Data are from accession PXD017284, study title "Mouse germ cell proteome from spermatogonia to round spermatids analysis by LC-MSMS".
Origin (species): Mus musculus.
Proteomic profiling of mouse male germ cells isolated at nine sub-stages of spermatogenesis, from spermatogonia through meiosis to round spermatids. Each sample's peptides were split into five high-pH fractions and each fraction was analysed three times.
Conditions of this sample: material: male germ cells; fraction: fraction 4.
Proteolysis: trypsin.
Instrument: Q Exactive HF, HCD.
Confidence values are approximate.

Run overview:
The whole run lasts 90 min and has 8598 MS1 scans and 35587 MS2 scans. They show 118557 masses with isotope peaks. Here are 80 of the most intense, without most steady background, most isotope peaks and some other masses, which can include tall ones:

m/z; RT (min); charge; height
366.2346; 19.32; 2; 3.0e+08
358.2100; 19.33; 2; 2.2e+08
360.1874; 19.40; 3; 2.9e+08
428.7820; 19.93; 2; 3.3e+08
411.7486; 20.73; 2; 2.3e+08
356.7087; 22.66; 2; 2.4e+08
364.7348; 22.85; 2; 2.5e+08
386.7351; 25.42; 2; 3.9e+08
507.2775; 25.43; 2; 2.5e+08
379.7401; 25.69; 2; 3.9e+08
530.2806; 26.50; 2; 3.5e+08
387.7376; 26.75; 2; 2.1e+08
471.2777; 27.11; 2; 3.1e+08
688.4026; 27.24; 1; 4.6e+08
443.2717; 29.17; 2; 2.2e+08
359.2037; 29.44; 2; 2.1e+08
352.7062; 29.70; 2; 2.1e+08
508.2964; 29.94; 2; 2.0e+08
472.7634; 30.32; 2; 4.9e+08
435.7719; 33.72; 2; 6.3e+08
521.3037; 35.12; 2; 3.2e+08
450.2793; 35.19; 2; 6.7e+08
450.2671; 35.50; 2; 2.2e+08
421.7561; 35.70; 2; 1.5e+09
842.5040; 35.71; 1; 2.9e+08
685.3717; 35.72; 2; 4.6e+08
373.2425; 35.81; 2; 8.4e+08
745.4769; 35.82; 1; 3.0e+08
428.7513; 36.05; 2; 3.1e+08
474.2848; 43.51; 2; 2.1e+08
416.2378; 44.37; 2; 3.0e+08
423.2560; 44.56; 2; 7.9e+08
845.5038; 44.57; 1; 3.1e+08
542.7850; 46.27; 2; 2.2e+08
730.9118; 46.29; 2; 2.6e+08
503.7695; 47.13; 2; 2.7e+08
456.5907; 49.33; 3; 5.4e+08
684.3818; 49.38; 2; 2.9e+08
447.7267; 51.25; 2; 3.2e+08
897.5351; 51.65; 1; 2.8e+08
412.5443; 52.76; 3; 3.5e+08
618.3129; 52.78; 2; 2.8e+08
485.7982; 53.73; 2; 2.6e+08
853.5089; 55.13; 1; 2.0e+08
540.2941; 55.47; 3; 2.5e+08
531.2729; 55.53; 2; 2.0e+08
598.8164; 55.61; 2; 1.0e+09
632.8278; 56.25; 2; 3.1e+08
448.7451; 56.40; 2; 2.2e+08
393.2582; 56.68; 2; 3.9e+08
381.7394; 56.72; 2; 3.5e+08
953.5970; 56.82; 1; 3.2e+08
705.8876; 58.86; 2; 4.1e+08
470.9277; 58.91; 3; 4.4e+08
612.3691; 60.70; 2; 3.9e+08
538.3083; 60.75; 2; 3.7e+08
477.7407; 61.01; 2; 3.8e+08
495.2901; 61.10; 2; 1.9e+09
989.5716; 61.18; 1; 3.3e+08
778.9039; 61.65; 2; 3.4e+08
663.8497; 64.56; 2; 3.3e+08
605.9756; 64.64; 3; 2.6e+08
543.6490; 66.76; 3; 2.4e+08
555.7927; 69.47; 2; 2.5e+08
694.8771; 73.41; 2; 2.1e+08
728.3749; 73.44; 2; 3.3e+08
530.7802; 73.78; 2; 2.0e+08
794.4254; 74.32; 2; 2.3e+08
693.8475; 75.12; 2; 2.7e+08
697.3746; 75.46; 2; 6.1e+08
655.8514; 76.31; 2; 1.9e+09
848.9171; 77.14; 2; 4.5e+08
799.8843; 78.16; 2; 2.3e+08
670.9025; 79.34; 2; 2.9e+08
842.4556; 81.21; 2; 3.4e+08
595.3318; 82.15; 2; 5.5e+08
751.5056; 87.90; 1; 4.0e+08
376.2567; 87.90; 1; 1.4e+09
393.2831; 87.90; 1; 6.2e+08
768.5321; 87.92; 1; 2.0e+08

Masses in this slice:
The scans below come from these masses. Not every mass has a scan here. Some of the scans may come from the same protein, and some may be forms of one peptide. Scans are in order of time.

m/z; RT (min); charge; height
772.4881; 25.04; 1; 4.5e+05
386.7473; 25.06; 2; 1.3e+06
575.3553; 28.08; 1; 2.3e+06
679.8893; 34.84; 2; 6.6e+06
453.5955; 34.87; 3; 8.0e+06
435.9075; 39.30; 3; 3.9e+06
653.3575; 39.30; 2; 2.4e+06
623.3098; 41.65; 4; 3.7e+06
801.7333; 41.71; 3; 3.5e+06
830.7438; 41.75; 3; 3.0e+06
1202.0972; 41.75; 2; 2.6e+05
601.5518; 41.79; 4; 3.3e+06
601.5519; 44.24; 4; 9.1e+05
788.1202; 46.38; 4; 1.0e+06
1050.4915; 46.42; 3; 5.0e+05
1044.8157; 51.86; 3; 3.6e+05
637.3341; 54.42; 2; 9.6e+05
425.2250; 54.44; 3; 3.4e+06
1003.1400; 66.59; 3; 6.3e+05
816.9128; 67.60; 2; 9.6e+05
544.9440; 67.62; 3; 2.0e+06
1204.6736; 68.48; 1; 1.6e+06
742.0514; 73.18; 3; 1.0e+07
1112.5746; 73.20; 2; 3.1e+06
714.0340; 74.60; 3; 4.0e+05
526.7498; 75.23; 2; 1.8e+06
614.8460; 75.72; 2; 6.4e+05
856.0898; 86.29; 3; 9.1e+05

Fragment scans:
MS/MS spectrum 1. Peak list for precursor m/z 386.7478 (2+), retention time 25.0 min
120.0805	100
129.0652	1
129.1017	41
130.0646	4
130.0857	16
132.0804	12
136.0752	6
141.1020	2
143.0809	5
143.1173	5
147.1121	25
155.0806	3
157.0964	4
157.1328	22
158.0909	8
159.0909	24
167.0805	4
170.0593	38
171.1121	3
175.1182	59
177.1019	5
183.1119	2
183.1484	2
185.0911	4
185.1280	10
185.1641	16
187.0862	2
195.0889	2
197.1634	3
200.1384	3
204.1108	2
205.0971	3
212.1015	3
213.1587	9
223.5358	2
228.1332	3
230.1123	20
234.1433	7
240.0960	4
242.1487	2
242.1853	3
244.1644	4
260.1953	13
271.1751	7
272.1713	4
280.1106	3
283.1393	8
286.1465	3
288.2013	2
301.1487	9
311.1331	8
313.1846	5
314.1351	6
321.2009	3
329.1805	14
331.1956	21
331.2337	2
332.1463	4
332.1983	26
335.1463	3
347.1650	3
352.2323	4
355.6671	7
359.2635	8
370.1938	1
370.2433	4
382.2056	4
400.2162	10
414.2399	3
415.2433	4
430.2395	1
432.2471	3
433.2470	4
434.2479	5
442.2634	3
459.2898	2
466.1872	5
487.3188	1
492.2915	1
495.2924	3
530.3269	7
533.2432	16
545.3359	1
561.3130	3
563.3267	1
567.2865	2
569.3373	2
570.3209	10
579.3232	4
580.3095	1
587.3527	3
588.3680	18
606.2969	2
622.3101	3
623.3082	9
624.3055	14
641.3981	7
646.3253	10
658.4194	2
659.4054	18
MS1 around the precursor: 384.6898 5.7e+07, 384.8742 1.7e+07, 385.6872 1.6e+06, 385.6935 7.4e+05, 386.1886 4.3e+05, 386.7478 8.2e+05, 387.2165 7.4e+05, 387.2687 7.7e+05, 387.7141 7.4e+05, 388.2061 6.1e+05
Candidate sequences: {"LATQVIK": 0.99}
Fragment annotation: y1 at 147.1121; y2 at 260.1953; y3 at 359.2635; y4 at 487.3188; y4++ at 244.1644; y5 at 588.3680; y6 at 659.4054; b2 at 185.1280; y1-H2O at 129.1017; y1-NH3 at 130.0857; y2-H2O at 242.1853; y6-H2O at 641.3981; y6-H2O++ at 321.2009; b5-H2O at 495.2924; a2 at 157.1328

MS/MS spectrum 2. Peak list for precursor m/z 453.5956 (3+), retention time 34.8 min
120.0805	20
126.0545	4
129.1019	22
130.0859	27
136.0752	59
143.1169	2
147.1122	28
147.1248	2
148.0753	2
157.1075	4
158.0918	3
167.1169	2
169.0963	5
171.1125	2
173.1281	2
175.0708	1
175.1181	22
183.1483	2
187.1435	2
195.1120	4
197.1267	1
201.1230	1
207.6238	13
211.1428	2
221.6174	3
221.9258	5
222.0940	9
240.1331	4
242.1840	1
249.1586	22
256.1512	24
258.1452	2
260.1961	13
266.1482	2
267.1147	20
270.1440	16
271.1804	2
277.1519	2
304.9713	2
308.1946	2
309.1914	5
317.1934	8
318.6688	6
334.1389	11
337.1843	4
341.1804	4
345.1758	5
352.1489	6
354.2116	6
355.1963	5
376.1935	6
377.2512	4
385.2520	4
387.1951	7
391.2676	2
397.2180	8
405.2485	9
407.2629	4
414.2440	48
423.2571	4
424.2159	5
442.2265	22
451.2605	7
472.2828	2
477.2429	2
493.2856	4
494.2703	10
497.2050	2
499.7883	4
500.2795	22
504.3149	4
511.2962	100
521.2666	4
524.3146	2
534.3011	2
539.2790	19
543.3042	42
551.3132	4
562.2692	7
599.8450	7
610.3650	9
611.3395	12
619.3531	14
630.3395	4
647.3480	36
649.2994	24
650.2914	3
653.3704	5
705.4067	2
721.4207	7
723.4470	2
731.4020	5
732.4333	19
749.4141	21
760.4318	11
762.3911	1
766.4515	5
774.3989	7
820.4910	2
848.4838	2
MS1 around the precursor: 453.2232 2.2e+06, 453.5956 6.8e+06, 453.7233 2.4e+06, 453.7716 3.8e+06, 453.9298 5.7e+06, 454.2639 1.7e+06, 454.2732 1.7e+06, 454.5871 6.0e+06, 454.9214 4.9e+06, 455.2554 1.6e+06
Candidate sequences: {"KDTPPPLVPPAAR": 0.99}
Fragment annotation: y1 at 175.1181; y3 at 317.1934; y4 at 414.2440; y4++ at 207.6238; y5 at 511.2962; y5++ at 256.1512; y6 at 610.3650; y7 at 723.4470; y8 at 820.4910; b3 at 345.1758; b4 at 442.2265; b4++ at 221.6174; b5 at 539.2790; b5++ at 270.1440; b6++ at 318.6688; b7 at 749.4141; b8 at 848.4838; y1-H2O at 157.1075; y1-NH3 at 158.0918; y4-NH3 at 397.2180; y5-NH3 at 494.2703; b4-H2O at 424.2159; b5-H2O at 521.2666; b7-H2O at 731.4020; a7 at 721.4207; PAA internal at 240.1331; PPA internal at 266.1482; PPL internal at 308.1946; PPAA internal at 337.1843; PPPL internal at 405.2485; PPLV internal at 407.2629; PPPLV internal at 504.3149

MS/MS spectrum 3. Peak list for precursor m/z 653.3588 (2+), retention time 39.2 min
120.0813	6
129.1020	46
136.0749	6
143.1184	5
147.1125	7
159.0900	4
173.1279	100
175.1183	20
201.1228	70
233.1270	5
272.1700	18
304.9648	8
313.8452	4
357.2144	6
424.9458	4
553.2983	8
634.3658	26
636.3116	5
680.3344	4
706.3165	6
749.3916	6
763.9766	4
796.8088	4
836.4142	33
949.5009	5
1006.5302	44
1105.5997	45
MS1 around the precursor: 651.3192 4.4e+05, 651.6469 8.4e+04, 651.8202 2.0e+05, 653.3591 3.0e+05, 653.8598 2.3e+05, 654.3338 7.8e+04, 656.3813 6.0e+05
Candidate sequences: {"TVVGLSDAYKPR": 0.99}
Fragment annotation: y1 at 175.1183; y2 at 272.1700; y5 at 634.3658; y6 at 749.3916; y7 at 836.4142; y8 at 949.5009; y9 at 1006.5302; y10 at 1105.5997; y10++ at 553.2983; b2 at 201.1228; b4 at 357.2144; a2 at 173.1279; Y immonium at 136.0749

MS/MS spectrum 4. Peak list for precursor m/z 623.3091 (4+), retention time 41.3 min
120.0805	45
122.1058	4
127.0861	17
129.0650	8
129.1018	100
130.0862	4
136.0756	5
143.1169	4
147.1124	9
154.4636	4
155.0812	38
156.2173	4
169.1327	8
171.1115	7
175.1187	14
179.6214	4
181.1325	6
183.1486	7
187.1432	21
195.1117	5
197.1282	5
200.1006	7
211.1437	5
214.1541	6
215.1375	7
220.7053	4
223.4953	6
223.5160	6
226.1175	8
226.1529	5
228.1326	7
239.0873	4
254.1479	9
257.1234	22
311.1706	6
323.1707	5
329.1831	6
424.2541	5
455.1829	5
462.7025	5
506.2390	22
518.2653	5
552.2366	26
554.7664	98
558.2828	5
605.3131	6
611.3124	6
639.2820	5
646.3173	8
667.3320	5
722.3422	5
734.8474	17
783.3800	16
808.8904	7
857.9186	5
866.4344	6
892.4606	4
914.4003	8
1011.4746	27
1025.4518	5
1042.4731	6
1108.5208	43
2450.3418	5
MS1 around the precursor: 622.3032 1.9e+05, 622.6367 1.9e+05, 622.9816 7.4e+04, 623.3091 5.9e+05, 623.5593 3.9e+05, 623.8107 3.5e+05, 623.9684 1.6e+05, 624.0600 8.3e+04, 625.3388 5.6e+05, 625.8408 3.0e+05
Candidate sequences: {"KVPPQNDSFGAQLPPMHQQQSR": 0.90}
Fragment annotation: y1 at 175.1187; y4 at 518.2653; y5 at 646.3173; y6 at 783.3800; y8 at 1011.4746; y8++ at 506.2390; y9 at 1108.5208; y9++ at 554.7664; y10++ at 611.3124; b8 at 866.4344; b2-NH3 at 211.1437; GAQ internal at 257.1234; PPQ internal at 323.1707; PQND internal at 455.1829; PPQND internal at 552.2366; F immonium at 120.0805

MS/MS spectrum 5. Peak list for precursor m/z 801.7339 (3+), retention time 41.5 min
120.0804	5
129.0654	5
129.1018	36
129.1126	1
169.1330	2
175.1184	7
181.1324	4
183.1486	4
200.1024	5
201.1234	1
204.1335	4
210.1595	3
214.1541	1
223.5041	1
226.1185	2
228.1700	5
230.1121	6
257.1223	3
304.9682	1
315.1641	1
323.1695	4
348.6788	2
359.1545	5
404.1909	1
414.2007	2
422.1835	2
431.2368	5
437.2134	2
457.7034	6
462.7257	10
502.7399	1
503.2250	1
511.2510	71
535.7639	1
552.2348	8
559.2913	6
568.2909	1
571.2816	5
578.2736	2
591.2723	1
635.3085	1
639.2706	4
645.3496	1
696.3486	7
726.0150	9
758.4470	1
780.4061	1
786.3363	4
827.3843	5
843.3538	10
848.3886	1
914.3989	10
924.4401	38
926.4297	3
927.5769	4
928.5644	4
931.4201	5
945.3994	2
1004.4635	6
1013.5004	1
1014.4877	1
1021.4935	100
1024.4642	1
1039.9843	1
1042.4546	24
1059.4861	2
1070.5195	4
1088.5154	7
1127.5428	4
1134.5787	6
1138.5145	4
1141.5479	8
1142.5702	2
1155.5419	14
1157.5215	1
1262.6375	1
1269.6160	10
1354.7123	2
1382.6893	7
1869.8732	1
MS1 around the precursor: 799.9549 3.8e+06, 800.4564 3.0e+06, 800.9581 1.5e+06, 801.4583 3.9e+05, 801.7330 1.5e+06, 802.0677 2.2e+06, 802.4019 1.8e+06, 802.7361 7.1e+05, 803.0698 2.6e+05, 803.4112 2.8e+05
Candidate sequences: {"KVPPQNDSFGAQLPPMHQQQR": 0.99}
Fragment annotation: y1 at 175.1184; y3 at 431.2368; y4 at 559.2913; y5 at 696.3486; y5++ at 348.6788; y6 at 827.3843; y6++ at 414.2007; y7 at 924.4401; y7++ at 462.7257; y8 at 1021.4935; y8++ at 511.2510; y9 at 1134.5787; y10 at 1262.6375; y18++ at 1039.9843; y19++ at 1088.5154; y19+++ at 726.0150; b2 at 228.1700; b9 at 1013.5004; b10 at 1070.5195; b10++ at 535.7639; b11 at 1141.5479; b11++ at 571.2816; b12 at 1269.6160; b12++ at 635.3085; b13 at 1382.6893; y8-NH3 at 1004.4635; y8-NH3++ at 502.7399; b2-H2O at 210.1595; a13 at 1354.7123; GA internal at 129.0654; AQ internal at 200.1024; PQ internal at 226.1185; QQ internal at 257.1223; PPQ internal at 323.1695; FGAQ internal at 404.1909; PPQN internal at 437.2134; PPQND internal at 552.2348; PPQNDS internal at 639.2706; F immonium at 120.0804; R immonium at 129.1126

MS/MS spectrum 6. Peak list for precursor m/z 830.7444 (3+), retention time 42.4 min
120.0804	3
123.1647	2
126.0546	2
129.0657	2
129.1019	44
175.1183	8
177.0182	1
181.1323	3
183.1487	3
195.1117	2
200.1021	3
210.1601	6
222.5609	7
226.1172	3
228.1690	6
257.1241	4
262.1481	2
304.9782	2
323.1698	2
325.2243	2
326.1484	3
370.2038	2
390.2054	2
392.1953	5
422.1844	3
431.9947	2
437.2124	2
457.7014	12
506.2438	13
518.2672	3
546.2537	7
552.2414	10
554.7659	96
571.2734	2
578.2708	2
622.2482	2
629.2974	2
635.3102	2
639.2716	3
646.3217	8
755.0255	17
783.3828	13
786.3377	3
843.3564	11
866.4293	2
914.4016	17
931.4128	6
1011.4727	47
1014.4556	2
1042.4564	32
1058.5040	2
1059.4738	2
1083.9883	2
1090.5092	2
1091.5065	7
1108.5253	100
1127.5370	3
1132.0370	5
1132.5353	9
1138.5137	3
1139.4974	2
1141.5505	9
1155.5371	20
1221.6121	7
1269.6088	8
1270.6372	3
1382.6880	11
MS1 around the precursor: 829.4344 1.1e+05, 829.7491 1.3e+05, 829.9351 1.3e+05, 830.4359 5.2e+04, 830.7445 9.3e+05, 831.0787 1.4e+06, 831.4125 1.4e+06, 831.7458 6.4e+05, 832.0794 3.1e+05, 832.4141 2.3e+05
The same neutral mass as scan 4, in a different charge state. Shared peaks include scan 4's y1, y4, y5, y6, y8, y8++, y9 and y9++.
Candidate sequences: {"KVPPQNDSFGAQLPPMHQQQSR": 0.99}
Fragment annotation: y1 at 175.1183; y2 at 262.1481; y3 at 390.2054; y4 at 518.2672; y5 at 646.3217; y6 at 783.3828; y6++ at 392.1953; y8 at 1011.4727; y8++ at 506.2438; y9 at 1108.5253; y9++ at 554.7659; y10 at 1221.6121; y20++ at 1132.0370; y20+++ at 755.0255; b2 at 228.1690; b3 at 325.2243; b8 at 866.4293; b11 at 1141.5505; b11++ at 571.2734; b12 at 1269.6088; b12++ at 635.3102; b13 at 1382.6880; y5-NH3 at 629.2974; y9-H2O at 1090.5092; y9-NH3 at 1091.5065; y9-NH3++ at 546.2537; b2-H2O at 210.1601; GA internal at 129.0657; PP internal at 195.1117; AQ internal at 200.1021; PQ internal at 226.1172; QQ internal at 257.1241; PPQ internal at 323.1698; PPM internal at 326.1484; GAQL internal at 370.2038; PPQN internal at 437.2124; PPQND internal at 552.2414; PPQNDS internal at 639.2716; F immonium at 120.0804; y20++ M+1 at 1132.5353

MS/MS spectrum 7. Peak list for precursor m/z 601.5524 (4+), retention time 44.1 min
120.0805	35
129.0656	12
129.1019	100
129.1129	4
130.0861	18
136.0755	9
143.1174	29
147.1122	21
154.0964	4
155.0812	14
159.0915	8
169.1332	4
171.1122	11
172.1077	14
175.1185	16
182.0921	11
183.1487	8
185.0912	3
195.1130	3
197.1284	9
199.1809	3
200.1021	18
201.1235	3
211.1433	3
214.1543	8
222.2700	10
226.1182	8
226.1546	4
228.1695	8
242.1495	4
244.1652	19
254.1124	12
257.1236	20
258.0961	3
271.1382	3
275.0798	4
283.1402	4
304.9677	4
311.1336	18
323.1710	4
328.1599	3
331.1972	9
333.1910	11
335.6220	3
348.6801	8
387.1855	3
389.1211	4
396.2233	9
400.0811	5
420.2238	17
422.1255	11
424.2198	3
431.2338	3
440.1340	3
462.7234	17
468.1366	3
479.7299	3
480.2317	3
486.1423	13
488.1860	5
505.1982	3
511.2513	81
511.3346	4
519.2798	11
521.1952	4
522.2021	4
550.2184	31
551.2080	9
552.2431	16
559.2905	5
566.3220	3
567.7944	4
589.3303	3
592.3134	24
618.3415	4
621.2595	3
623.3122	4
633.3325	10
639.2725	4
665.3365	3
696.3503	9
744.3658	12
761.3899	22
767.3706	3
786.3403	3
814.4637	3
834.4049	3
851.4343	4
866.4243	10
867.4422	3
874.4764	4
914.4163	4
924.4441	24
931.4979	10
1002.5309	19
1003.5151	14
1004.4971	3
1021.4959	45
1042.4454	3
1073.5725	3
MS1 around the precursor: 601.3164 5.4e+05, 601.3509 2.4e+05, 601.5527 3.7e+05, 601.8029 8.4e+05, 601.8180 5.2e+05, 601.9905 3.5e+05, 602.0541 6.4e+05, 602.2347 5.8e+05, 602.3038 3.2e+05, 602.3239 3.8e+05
The same neutral mass as scan 5, in a different charge state, but 3 min later. The peaks in common include scan 5's y3, y4, y5, y5++, y7, y7++, y8 and y8++.
Candidate sequences: {"KVPPQNDSFGAQLPPMHQQQR": 0.90}
Fragment annotation: y1 at 175.1185; y3 at 431.2338; y4 at 559.2905; y5 at 696.3503; y5++ at 348.6801; y7 at 924.4441; y7++ at 462.7234; y8 at 1021.4959; y8++ at 511.2513; y9++ at 567.7944; b2 at 228.1695; b8 at 866.4243; y10-NH3++ at 623.3122; b2-NH3 at 211.1433; b7-H2O at 761.3899; GAQ internal at 257.1236; PPQ internal at 323.1710; PPQND internal at 552.2431; PPQNDS internal at 639.2725; F immonium at 120.0805; R immonium at 129.1129
Probably co-isolated: QAAGIQNVSWK, 2+, precursor 601.32. Ions: y1 at 147.1122; b2 at 200.1021; b3 at 271.1382; b4 at 328.1599; y2 at 333.1910; y3 at 420.2238; y5 at 633.3325; y7 at 874.4764; y8 at 931.4979; y9 at 1002.5309; y10 at 1073.5725

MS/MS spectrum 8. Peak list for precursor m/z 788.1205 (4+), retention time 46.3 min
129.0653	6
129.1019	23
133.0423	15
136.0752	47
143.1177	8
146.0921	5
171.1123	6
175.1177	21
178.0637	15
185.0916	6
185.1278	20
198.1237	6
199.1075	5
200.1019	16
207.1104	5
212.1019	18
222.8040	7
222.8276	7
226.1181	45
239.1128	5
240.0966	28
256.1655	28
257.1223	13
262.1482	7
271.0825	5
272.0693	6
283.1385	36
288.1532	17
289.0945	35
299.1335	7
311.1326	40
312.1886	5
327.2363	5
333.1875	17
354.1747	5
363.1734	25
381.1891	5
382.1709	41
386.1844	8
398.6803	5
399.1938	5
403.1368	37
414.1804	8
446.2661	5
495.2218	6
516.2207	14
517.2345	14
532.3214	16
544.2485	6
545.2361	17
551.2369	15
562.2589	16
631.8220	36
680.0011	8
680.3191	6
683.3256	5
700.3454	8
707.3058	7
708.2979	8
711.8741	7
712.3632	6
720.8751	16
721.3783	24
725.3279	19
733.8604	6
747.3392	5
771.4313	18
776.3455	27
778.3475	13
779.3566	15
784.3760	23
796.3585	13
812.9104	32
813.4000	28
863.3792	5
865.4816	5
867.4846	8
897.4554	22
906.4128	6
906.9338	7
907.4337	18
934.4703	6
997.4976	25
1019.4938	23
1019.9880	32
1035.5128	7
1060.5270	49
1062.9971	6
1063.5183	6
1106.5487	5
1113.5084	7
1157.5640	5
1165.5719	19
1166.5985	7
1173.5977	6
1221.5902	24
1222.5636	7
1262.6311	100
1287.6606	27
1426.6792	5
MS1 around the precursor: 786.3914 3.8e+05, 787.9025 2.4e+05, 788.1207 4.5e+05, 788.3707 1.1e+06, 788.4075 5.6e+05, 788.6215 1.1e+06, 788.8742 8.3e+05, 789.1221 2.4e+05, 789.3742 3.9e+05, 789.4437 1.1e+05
Candidate sequences: {"QQAAYYAQTSPQGMPQHPPAPQGFANHAR": 0.99}
Fragment annotation: y1 at 175.1177; y9 at 997.4976; y11 at 1165.5719; y12 at 1262.6311; y12++ at 631.8220; y13++ at 700.3454; y15++ at 812.9104; y17++ at 906.9338; y19++ at 1019.4938; y19+++ at 680.0011; y20++ at 1062.9971; y21++ at 1113.5084; b2 at 257.1223; b4 at 399.1938; b5 at 562.2589; b6 at 725.3279; b7 at 796.3585; b2-H2O at 239.1128; b2-NH3 at 240.0966; b3-NH3 at 311.1326; b4-H2O at 381.1891; b4-NH3 at 382.1709; b5-H2O at 544.2485; b5-NH3 at 545.2361; b6-H2O at 707.3058; b6-NH3 at 708.2979; b7-H2O at 778.3475; b8-H2O at 906.4128; PQG internal at 283.1385; APQG internal at 354.1747; PQH internal at 363.1734; PQGM internal at 414.1804; Y immonium at 136.0752; y19++ M+1 at 1019.9880
Probably co-isolated: C[Carbamidomethyl]QNIYLTTGYAGSK, 2+, precursor 788.37. Ions: b2 at 289.0945; b3 at 403.1368; b4 at 516.2207; y8 at 784.3760; y10 at 1060.5270

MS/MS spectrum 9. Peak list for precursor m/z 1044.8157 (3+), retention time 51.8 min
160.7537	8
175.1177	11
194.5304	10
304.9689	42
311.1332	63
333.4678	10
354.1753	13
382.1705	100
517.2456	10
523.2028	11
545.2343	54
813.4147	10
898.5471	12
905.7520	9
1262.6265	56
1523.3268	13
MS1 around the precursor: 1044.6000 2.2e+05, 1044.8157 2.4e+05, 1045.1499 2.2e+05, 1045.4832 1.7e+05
Compared with scan 8, this peptide measures about 17.03 Da lighter. Shared peaks include scan 8's y1 and y12. Moved by the same mass: that scan's b4 to 382.1705, b5 to 545.2343.
Candidate sequences: {"[Gln->pyro-Glu]-QQAAYYAQTSPQGMPQHPPAPQGFANHAR": 0.60}
Fragment annotation: y1 at 175.1177; y12 at 1262.6265; b3 at 311.1332; b4 at 382.1705; b5 at 545.2343; a4 at 354.1753

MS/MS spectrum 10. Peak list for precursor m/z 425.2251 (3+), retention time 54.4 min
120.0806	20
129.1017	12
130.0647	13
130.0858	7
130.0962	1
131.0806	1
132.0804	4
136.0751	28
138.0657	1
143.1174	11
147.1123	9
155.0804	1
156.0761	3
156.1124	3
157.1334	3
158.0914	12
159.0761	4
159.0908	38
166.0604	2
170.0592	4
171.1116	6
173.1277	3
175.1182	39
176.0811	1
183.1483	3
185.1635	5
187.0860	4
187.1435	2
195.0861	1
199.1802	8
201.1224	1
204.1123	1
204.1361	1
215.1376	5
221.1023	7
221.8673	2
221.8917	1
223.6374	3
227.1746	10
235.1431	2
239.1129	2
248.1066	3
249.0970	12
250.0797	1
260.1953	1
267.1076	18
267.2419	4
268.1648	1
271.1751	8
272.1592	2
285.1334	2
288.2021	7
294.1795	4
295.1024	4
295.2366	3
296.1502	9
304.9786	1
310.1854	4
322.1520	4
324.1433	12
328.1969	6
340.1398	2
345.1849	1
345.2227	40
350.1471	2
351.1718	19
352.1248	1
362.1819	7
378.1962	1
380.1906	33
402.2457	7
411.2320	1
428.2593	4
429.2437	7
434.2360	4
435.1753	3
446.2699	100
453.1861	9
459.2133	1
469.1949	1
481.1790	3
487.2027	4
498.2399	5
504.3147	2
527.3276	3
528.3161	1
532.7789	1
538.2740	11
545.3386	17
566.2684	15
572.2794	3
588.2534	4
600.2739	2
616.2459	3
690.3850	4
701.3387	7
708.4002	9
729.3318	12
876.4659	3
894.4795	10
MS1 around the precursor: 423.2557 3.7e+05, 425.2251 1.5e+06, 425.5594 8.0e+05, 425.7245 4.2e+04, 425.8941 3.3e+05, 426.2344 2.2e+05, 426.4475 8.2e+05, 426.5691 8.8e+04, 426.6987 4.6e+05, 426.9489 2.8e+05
Candidate sequences: {"LEHWYVTGLR": 0.99}
Fragment annotation: y1 at 175.1182; y2 at 288.2021; y3 at 345.2227; y4 at 446.2699; y4++ at 223.6374; y5 at 545.3386; y6 at 708.4002; y7 at 894.4795; b3 at 380.1906; b4 at 566.2684; b5 at 729.3318; y1-NH3 at 158.0914; y2-NH3 at 271.1751; y3-NH3 at 328.1969; y4-H2O at 428.2593; y4-NH3 at 429.2437; y5-H2O at 527.3276; y5-NH3 at 528.3161; y6-H2O at 690.3850; y7-H2O at 876.4659; y9-NH3++ at 572.2794; b3-H2O at 362.1819; a2 at 215.1376; a4 at 538.2740; a5 at 701.3387; TG-CO internal at 131.0806; GL-CO internal at 143.1174; TG internal at 159.0761; GL internal at 171.1116; VT-CO internal at 173.1277; VT internal at 201.1224; EH-CO internal at 239.1129; EH-H2O internal at 249.0970; EH internal at 267.1076; TGL internal at 272.1592; HW-CO internal at 296.1502; WY-CO internal at 322.1520; HW internal at 324.1433; WY internal at 350.1471; EHW-H2O internal at 435.1753; EHW internal at 453.1861; HWY internal at 487.2027; EHWY internal at 616.2459; Y immonium at 136.0751; W immonium at 159.0908

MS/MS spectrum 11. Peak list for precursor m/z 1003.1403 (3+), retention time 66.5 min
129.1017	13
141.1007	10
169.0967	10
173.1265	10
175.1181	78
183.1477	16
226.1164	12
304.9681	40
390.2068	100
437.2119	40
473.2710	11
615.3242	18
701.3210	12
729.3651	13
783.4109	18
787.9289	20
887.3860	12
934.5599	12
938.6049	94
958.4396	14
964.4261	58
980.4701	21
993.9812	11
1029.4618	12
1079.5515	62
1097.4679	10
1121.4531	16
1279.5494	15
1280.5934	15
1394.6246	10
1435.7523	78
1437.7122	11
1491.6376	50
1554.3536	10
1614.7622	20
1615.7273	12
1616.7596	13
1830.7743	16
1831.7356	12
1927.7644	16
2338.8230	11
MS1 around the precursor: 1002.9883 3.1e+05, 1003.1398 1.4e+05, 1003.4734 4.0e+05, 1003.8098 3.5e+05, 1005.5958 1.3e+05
Candidate sequences: {"KMGQAVPAPAGAPPGGQPDYSAAWAEYYR selected as M+1": 0.90}
Fragment annotation: y1 at 175.1181; y5 at 701.3210; y6 at 887.3860; y7 at 958.4396; y8 at 1029.4618; y10 at 1279.5494; y11 at 1394.6246; y12 at 1491.6376; y16 at 1830.7743; y17++ at 964.4261; b6 at 615.3242; b8 at 783.4109; b12 at 1079.5515; b21-H2O++ at 980.4701; PAG internal at 226.1164; PPGGQ internal at 437.2119

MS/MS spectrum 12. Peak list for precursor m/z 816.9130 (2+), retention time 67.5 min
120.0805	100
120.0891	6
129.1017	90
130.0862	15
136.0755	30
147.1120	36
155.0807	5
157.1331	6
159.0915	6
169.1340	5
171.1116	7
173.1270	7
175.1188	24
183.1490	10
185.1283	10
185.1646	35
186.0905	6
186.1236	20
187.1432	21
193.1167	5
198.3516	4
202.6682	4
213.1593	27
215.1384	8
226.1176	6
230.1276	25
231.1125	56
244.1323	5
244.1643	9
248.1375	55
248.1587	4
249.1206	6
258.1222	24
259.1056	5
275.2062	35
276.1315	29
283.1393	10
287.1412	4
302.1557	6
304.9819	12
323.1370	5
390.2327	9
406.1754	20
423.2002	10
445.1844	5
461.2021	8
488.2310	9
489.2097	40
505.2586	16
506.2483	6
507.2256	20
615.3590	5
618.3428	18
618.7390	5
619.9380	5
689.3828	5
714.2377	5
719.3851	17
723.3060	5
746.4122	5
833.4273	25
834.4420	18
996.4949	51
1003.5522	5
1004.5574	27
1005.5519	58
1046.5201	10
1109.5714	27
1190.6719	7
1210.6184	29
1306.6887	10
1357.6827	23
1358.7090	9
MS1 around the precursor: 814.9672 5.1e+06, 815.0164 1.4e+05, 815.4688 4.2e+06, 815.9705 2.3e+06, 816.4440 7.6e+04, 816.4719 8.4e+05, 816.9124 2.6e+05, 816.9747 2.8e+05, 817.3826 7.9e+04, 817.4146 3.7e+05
Candidate sequences: {"QFFTLYNTLDDKK": 0.99}
Fragment annotation: y1 at 147.1120; y2 at 275.2062; y3 at 390.2327; y4 at 505.2586; y5 at 618.3428; y6 at 719.3851; y7 at 833.4273; y8 at 996.4949; y9 at 1109.5714; y10 at 1210.6184; y11 at 1357.6827; b2 at 276.1315; b3 at 423.2002; y1-H2O at 129.1017; y1-NH3 at 130.0862; y4-NH3 at 488.2310; b2-H2O at 258.1222; b2-NH3 at 259.1056; b3-NH3 at 406.1754; b4-NH3 at 507.2256; a2 at 248.1375; TL-CO internal at 187.1432; TL internal at 215.1384; FT-H2O internal at 231.1125; FT internal at 249.1206; F immonium at 120.0805; Y immonium at 136.0755

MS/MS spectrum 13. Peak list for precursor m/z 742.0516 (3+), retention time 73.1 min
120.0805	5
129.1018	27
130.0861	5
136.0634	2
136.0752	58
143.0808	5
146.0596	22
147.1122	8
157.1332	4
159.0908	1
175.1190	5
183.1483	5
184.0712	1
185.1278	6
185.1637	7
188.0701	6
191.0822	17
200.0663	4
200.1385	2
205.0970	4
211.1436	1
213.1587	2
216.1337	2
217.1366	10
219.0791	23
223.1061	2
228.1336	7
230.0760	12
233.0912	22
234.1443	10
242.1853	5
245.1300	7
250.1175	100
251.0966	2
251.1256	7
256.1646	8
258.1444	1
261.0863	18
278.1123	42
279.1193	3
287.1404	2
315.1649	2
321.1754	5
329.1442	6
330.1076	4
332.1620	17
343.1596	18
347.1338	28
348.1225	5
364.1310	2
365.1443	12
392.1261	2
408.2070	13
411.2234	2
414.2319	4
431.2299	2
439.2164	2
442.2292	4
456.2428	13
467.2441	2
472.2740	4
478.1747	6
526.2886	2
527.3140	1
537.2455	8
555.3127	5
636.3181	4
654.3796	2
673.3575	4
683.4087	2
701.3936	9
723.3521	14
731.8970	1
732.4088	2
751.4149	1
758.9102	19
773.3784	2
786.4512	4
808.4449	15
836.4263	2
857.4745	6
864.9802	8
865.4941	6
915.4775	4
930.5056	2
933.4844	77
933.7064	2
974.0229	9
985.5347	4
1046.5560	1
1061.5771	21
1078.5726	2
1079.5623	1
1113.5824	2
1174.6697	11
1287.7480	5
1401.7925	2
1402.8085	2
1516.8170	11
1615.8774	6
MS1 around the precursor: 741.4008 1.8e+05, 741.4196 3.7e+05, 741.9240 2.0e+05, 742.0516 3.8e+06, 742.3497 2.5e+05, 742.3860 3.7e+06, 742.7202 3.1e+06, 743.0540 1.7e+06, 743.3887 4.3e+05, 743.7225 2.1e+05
Candidate sequences: {"NYSMIVN[Deamidated]NLLKPISVESSSK": 0.95}
Fragment annotation: y1 at 147.1122; y2 at 234.1443; y3 at 321.1754; y4 at 408.2070; y5 at 537.2455; y6 at 636.3181; y7 at 723.3521; y8 at 836.4263; y9 at 933.4844; y9++ at 467.2441; y10 at 1061.5771; y11 at 1174.6697; y12 at 1287.7480; y13 at 1401.7925; y13++ at 701.3936; y14 at 1516.8170; y14++ at 758.9102; y15 at 1615.8774; y15++ at 808.4449; y16++ at 864.9802; y17++ at 930.5056; y18++ at 974.0229; b2 at 278.1123; b3 at 365.1443; y1-H2O at 129.1018; y1-NH3 at 130.0861; y2-H2O at 216.1337; y9-H2O at 915.4775; y19-H2O++ at 1046.5560; b2-NH3 at 261.0863; b3-H2O at 347.1338; b4-H2O at 478.1747; a2 at 250.1175; PI-CO internal at 183.1483; IV-CO internal at 185.1637; SM-CO internal at 191.0822; NL-CO internal at 200.1385; PI internal at 211.1436; IV internal at 213.1587; MI-CO internal at 217.1366; SM internal at 219.0791; NL internal at 228.1336; N[Deamidated]N internal at 230.0760; LK internal at 242.1853; MI internal at 245.1300; VN[Deamidated]N internal at 329.1442; SMI internal at 332.1620; N[Deamidated]NL internal at 343.1596; SMIV internal at 431.2299; IVN[Deamidated]N internal at 442.2292; N[Deamidated]NLL internal at 456.2428; PISVE internal at 526.2886; Y immonium at 136.0752

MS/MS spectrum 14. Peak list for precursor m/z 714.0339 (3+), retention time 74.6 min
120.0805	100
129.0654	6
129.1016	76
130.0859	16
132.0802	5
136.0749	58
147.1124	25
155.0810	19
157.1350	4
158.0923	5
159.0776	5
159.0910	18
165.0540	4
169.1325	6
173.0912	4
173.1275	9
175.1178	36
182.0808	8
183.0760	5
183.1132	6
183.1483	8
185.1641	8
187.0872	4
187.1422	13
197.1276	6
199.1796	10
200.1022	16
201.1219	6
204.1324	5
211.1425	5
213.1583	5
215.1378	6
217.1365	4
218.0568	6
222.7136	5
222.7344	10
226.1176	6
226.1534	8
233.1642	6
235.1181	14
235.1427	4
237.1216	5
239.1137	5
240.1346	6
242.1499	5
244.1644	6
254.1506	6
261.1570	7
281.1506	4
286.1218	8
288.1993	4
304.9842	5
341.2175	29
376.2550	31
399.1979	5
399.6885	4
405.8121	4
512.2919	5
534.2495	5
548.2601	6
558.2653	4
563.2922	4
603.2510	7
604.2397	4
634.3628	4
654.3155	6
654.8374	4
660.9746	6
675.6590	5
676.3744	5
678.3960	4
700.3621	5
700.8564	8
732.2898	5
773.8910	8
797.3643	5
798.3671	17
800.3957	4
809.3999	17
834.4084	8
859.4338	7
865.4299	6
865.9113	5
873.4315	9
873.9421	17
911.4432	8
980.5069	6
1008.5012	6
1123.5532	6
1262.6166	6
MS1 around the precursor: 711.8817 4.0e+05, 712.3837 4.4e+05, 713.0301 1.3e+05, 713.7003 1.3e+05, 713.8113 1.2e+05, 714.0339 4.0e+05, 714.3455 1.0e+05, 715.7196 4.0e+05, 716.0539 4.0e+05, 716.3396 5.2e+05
Candidate sequences: {"QRPSAEELLTHHFAQLVY selected as M+1": 0.85}
Fragment annotation: y1 at 182.0808; y2 at 281.1506; b7 at 798.3671; b7++ at 399.6885; b8 at 911.4432; b10++ at 563.2922; b11 at 1262.6166; b12++ at 700.3621; b13++ at 773.8910; b14++ at 809.3999; b15++ at 873.4315; b14-H2O++ at 800.3957; QLV internal at 341.2175; F immonium at 120.0805; Y immonium at 136.0749

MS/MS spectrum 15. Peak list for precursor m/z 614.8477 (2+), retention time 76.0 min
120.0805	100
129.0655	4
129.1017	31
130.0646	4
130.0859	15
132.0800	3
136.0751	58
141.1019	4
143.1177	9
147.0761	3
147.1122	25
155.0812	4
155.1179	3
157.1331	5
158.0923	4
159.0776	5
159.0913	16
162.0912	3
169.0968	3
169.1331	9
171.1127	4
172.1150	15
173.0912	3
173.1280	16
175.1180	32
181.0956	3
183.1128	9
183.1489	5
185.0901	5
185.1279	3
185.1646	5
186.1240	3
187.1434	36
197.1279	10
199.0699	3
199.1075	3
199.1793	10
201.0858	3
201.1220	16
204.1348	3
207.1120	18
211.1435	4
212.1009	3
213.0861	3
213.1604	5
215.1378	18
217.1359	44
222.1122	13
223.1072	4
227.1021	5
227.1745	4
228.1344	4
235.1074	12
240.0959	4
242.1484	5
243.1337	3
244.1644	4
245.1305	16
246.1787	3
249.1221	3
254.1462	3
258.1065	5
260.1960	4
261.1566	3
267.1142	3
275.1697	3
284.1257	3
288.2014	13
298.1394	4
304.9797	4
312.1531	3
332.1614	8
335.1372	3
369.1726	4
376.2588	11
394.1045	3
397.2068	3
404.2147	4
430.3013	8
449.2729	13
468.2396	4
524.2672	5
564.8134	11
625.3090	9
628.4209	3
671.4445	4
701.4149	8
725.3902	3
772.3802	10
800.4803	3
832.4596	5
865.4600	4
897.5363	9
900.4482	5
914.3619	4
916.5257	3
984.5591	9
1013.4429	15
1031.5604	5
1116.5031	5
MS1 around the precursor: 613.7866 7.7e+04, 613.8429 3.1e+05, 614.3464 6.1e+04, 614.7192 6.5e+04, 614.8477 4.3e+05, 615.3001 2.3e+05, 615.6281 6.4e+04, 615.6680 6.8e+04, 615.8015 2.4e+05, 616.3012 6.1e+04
Candidate sequences: {"MLSPEAAVGLLK": 0.99}
Fragment annotation: y1 at 147.1122; y2 at 260.1960; y4 at 430.3013; y7 at 671.4445; y8 at 800.4803; y9 at 897.5363; y9++ at 449.2729; y10 at 984.5591; b2 at 245.1305; b3 at 332.1614; y1-H2O at 129.1017; y1-NH3 at 130.0859; a2 at 217.1359

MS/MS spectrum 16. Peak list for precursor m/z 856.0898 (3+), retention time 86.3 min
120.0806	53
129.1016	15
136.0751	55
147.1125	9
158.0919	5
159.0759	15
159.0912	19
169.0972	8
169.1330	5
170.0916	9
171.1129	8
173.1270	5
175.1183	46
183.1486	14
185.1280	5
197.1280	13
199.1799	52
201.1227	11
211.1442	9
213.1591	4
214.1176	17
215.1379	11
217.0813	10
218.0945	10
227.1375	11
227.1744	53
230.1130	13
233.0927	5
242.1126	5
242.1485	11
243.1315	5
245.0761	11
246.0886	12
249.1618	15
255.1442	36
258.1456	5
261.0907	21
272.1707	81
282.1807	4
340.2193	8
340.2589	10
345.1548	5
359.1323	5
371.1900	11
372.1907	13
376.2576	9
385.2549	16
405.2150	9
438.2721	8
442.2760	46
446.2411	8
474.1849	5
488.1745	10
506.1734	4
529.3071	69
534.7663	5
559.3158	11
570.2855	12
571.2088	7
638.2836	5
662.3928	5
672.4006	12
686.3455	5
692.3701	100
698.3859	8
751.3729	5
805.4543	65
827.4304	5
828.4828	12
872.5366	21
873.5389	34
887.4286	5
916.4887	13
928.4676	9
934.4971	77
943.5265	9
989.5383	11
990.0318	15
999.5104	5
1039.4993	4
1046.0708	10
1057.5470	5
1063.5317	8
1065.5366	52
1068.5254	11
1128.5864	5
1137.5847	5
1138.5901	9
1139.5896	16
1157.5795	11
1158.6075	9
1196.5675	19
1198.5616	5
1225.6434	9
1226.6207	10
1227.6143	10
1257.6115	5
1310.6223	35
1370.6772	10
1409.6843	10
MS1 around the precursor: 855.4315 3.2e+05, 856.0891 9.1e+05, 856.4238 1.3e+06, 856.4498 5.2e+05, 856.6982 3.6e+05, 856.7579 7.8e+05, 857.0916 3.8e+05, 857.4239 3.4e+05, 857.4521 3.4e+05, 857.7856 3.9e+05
Candidate sequences: {"LLLN[Deamidated]GWETASAVNMMELYSGLPR": 0.95}
Fragment annotation: y1 at 175.1183; y2 at 272.1707; y3 at 385.2549; y4 at 442.2760; y5 at 529.3071; y6 at 692.3701; y7 at 805.4543; y8 at 934.4971; y9 at 1065.5366; y10 at 1196.5675; y11 at 1310.6223; y12 at 1409.6843; b2 at 227.1744; b3 at 340.2589; b6 at 698.3859; b7 at 827.4304; b8 at 928.4676; b9 at 999.5104; b11 at 1157.5795; y1-NH3 at 158.0919; y2-NH3 at 255.1442; y8-H2O at 916.4887; b10-H2O at 1068.5254; a2 at 199.1799; AS internal at 159.0759; AV internal at 171.1129; LP-CO internal at 183.1486; LP internal at 211.1442; VN internal at 214.1176; EL-CO internal at 215.1379; NM-CO internal at 218.0945; ASA internal at 230.1130; ME-CO internal at 233.0927; EL internal at 243.1315; NM internal at 246.0886; SAV internal at 258.1456; ME internal at 261.0907; VNM internal at 345.1548; N[Deamidated]GW internal at 359.1323; N[Deamidated]GWE internal at 488.1745; NMME internal at 506.1734; Y immonium at 136.0751; W immonium at 159.0912

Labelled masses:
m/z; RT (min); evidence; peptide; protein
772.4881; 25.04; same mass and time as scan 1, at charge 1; LATQVIK; Vps13c
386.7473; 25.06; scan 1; LATQVIK; Vps13c
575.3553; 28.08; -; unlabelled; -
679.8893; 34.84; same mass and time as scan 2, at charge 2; KDTPPPLVPPAAR; Wdr77
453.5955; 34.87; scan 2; KDTPPPLVPPAAR; Wdr77
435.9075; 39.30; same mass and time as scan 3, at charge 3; TVVGLSDAYKPR; Ccdc93
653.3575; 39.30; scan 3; TVVGLSDAYKPR; Ccdc93
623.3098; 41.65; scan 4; KVPPQNDSFGAQLPPMHQQQSR; Fubp1
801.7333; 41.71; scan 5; KVPPQNDSFGAQLPPMHQQQR; a variant or close relative of Fubp1
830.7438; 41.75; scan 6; KVPPQNDSFGAQLPPMHQQQSR; Fubp1
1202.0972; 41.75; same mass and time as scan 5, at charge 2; KVPPQNDSFGAQLPPMHQQQR; a variant or close relative of Fubp1
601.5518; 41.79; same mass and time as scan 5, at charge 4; KVPPQNDSFGAQLPPMHQQQR; a variant or close relative of Fubp1
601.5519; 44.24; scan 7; KVPPQNDSFGAQLPPMHQQQR; a variant or close relative of Fubp1
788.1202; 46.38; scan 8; QQAAYYAQTSPQGMPQHPPAPQGFANHAR; Fubp1
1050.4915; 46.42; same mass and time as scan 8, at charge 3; QQAAYYAQTSPQGMPQHPPAPQGFANHAR; Fubp1
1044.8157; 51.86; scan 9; [Gln->pyro-Glu]-QQAAYYAQTSPQGMPQHPPAPQGFANHAR (uncertain); Fubp1, if the peptide is right
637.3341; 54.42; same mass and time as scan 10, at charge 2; LEHWYVTGLR; Vps13c
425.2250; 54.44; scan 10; LEHWYVTGLR; Vps13c
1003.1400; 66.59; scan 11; KMGQAVPAPAGAPPGGQPDYSAAWAEYYR selected as M+1; Fubp1
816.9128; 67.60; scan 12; QFFTLYNTLDDKK; Ccdc93
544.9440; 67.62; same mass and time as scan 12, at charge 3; QFFTLYNTLDDKK; Ccdc93
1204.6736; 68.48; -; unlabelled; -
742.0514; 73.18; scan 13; NYSMIVN[Deamidated]NLLKPISVESSSK; Cacybp
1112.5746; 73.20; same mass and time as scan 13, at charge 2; NYSMIVN[Deamidated]NLLKPISVESSSK; Cacybp
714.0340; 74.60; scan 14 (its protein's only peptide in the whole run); QRPSAEELLTHHFAQLVY selected as M+1; Map3k3 (rests on one peptide)
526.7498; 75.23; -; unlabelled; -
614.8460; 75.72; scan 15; MLSPEAAVGLLK; Tnpo3
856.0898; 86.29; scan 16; LLLN[Deamidated]GWETASAVNMMELYSGLPR; Lcmt1

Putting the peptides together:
- Scans 1 and 10: 2 peptides of Intermembrane lipid transfer protein VPS13C (Vps13c, Q8BX70). These scans cover residues 186-192 and 578-587 of its 3748 residues.
- Scans 3 and 12: 2 peptides of Coiled-coil domain-containing protein 93 (Ccdc93, Q7TQK5). These scans cover residues 168-179 and 515-527 of its 629 residues.
- Scans 4, 5, 6, 7, 8 and 11: 4 peptides of Far upstream element-binding protein 1 (Fubp1, Q91WJ8) or of its close relatives. Scan 9 may belong here too.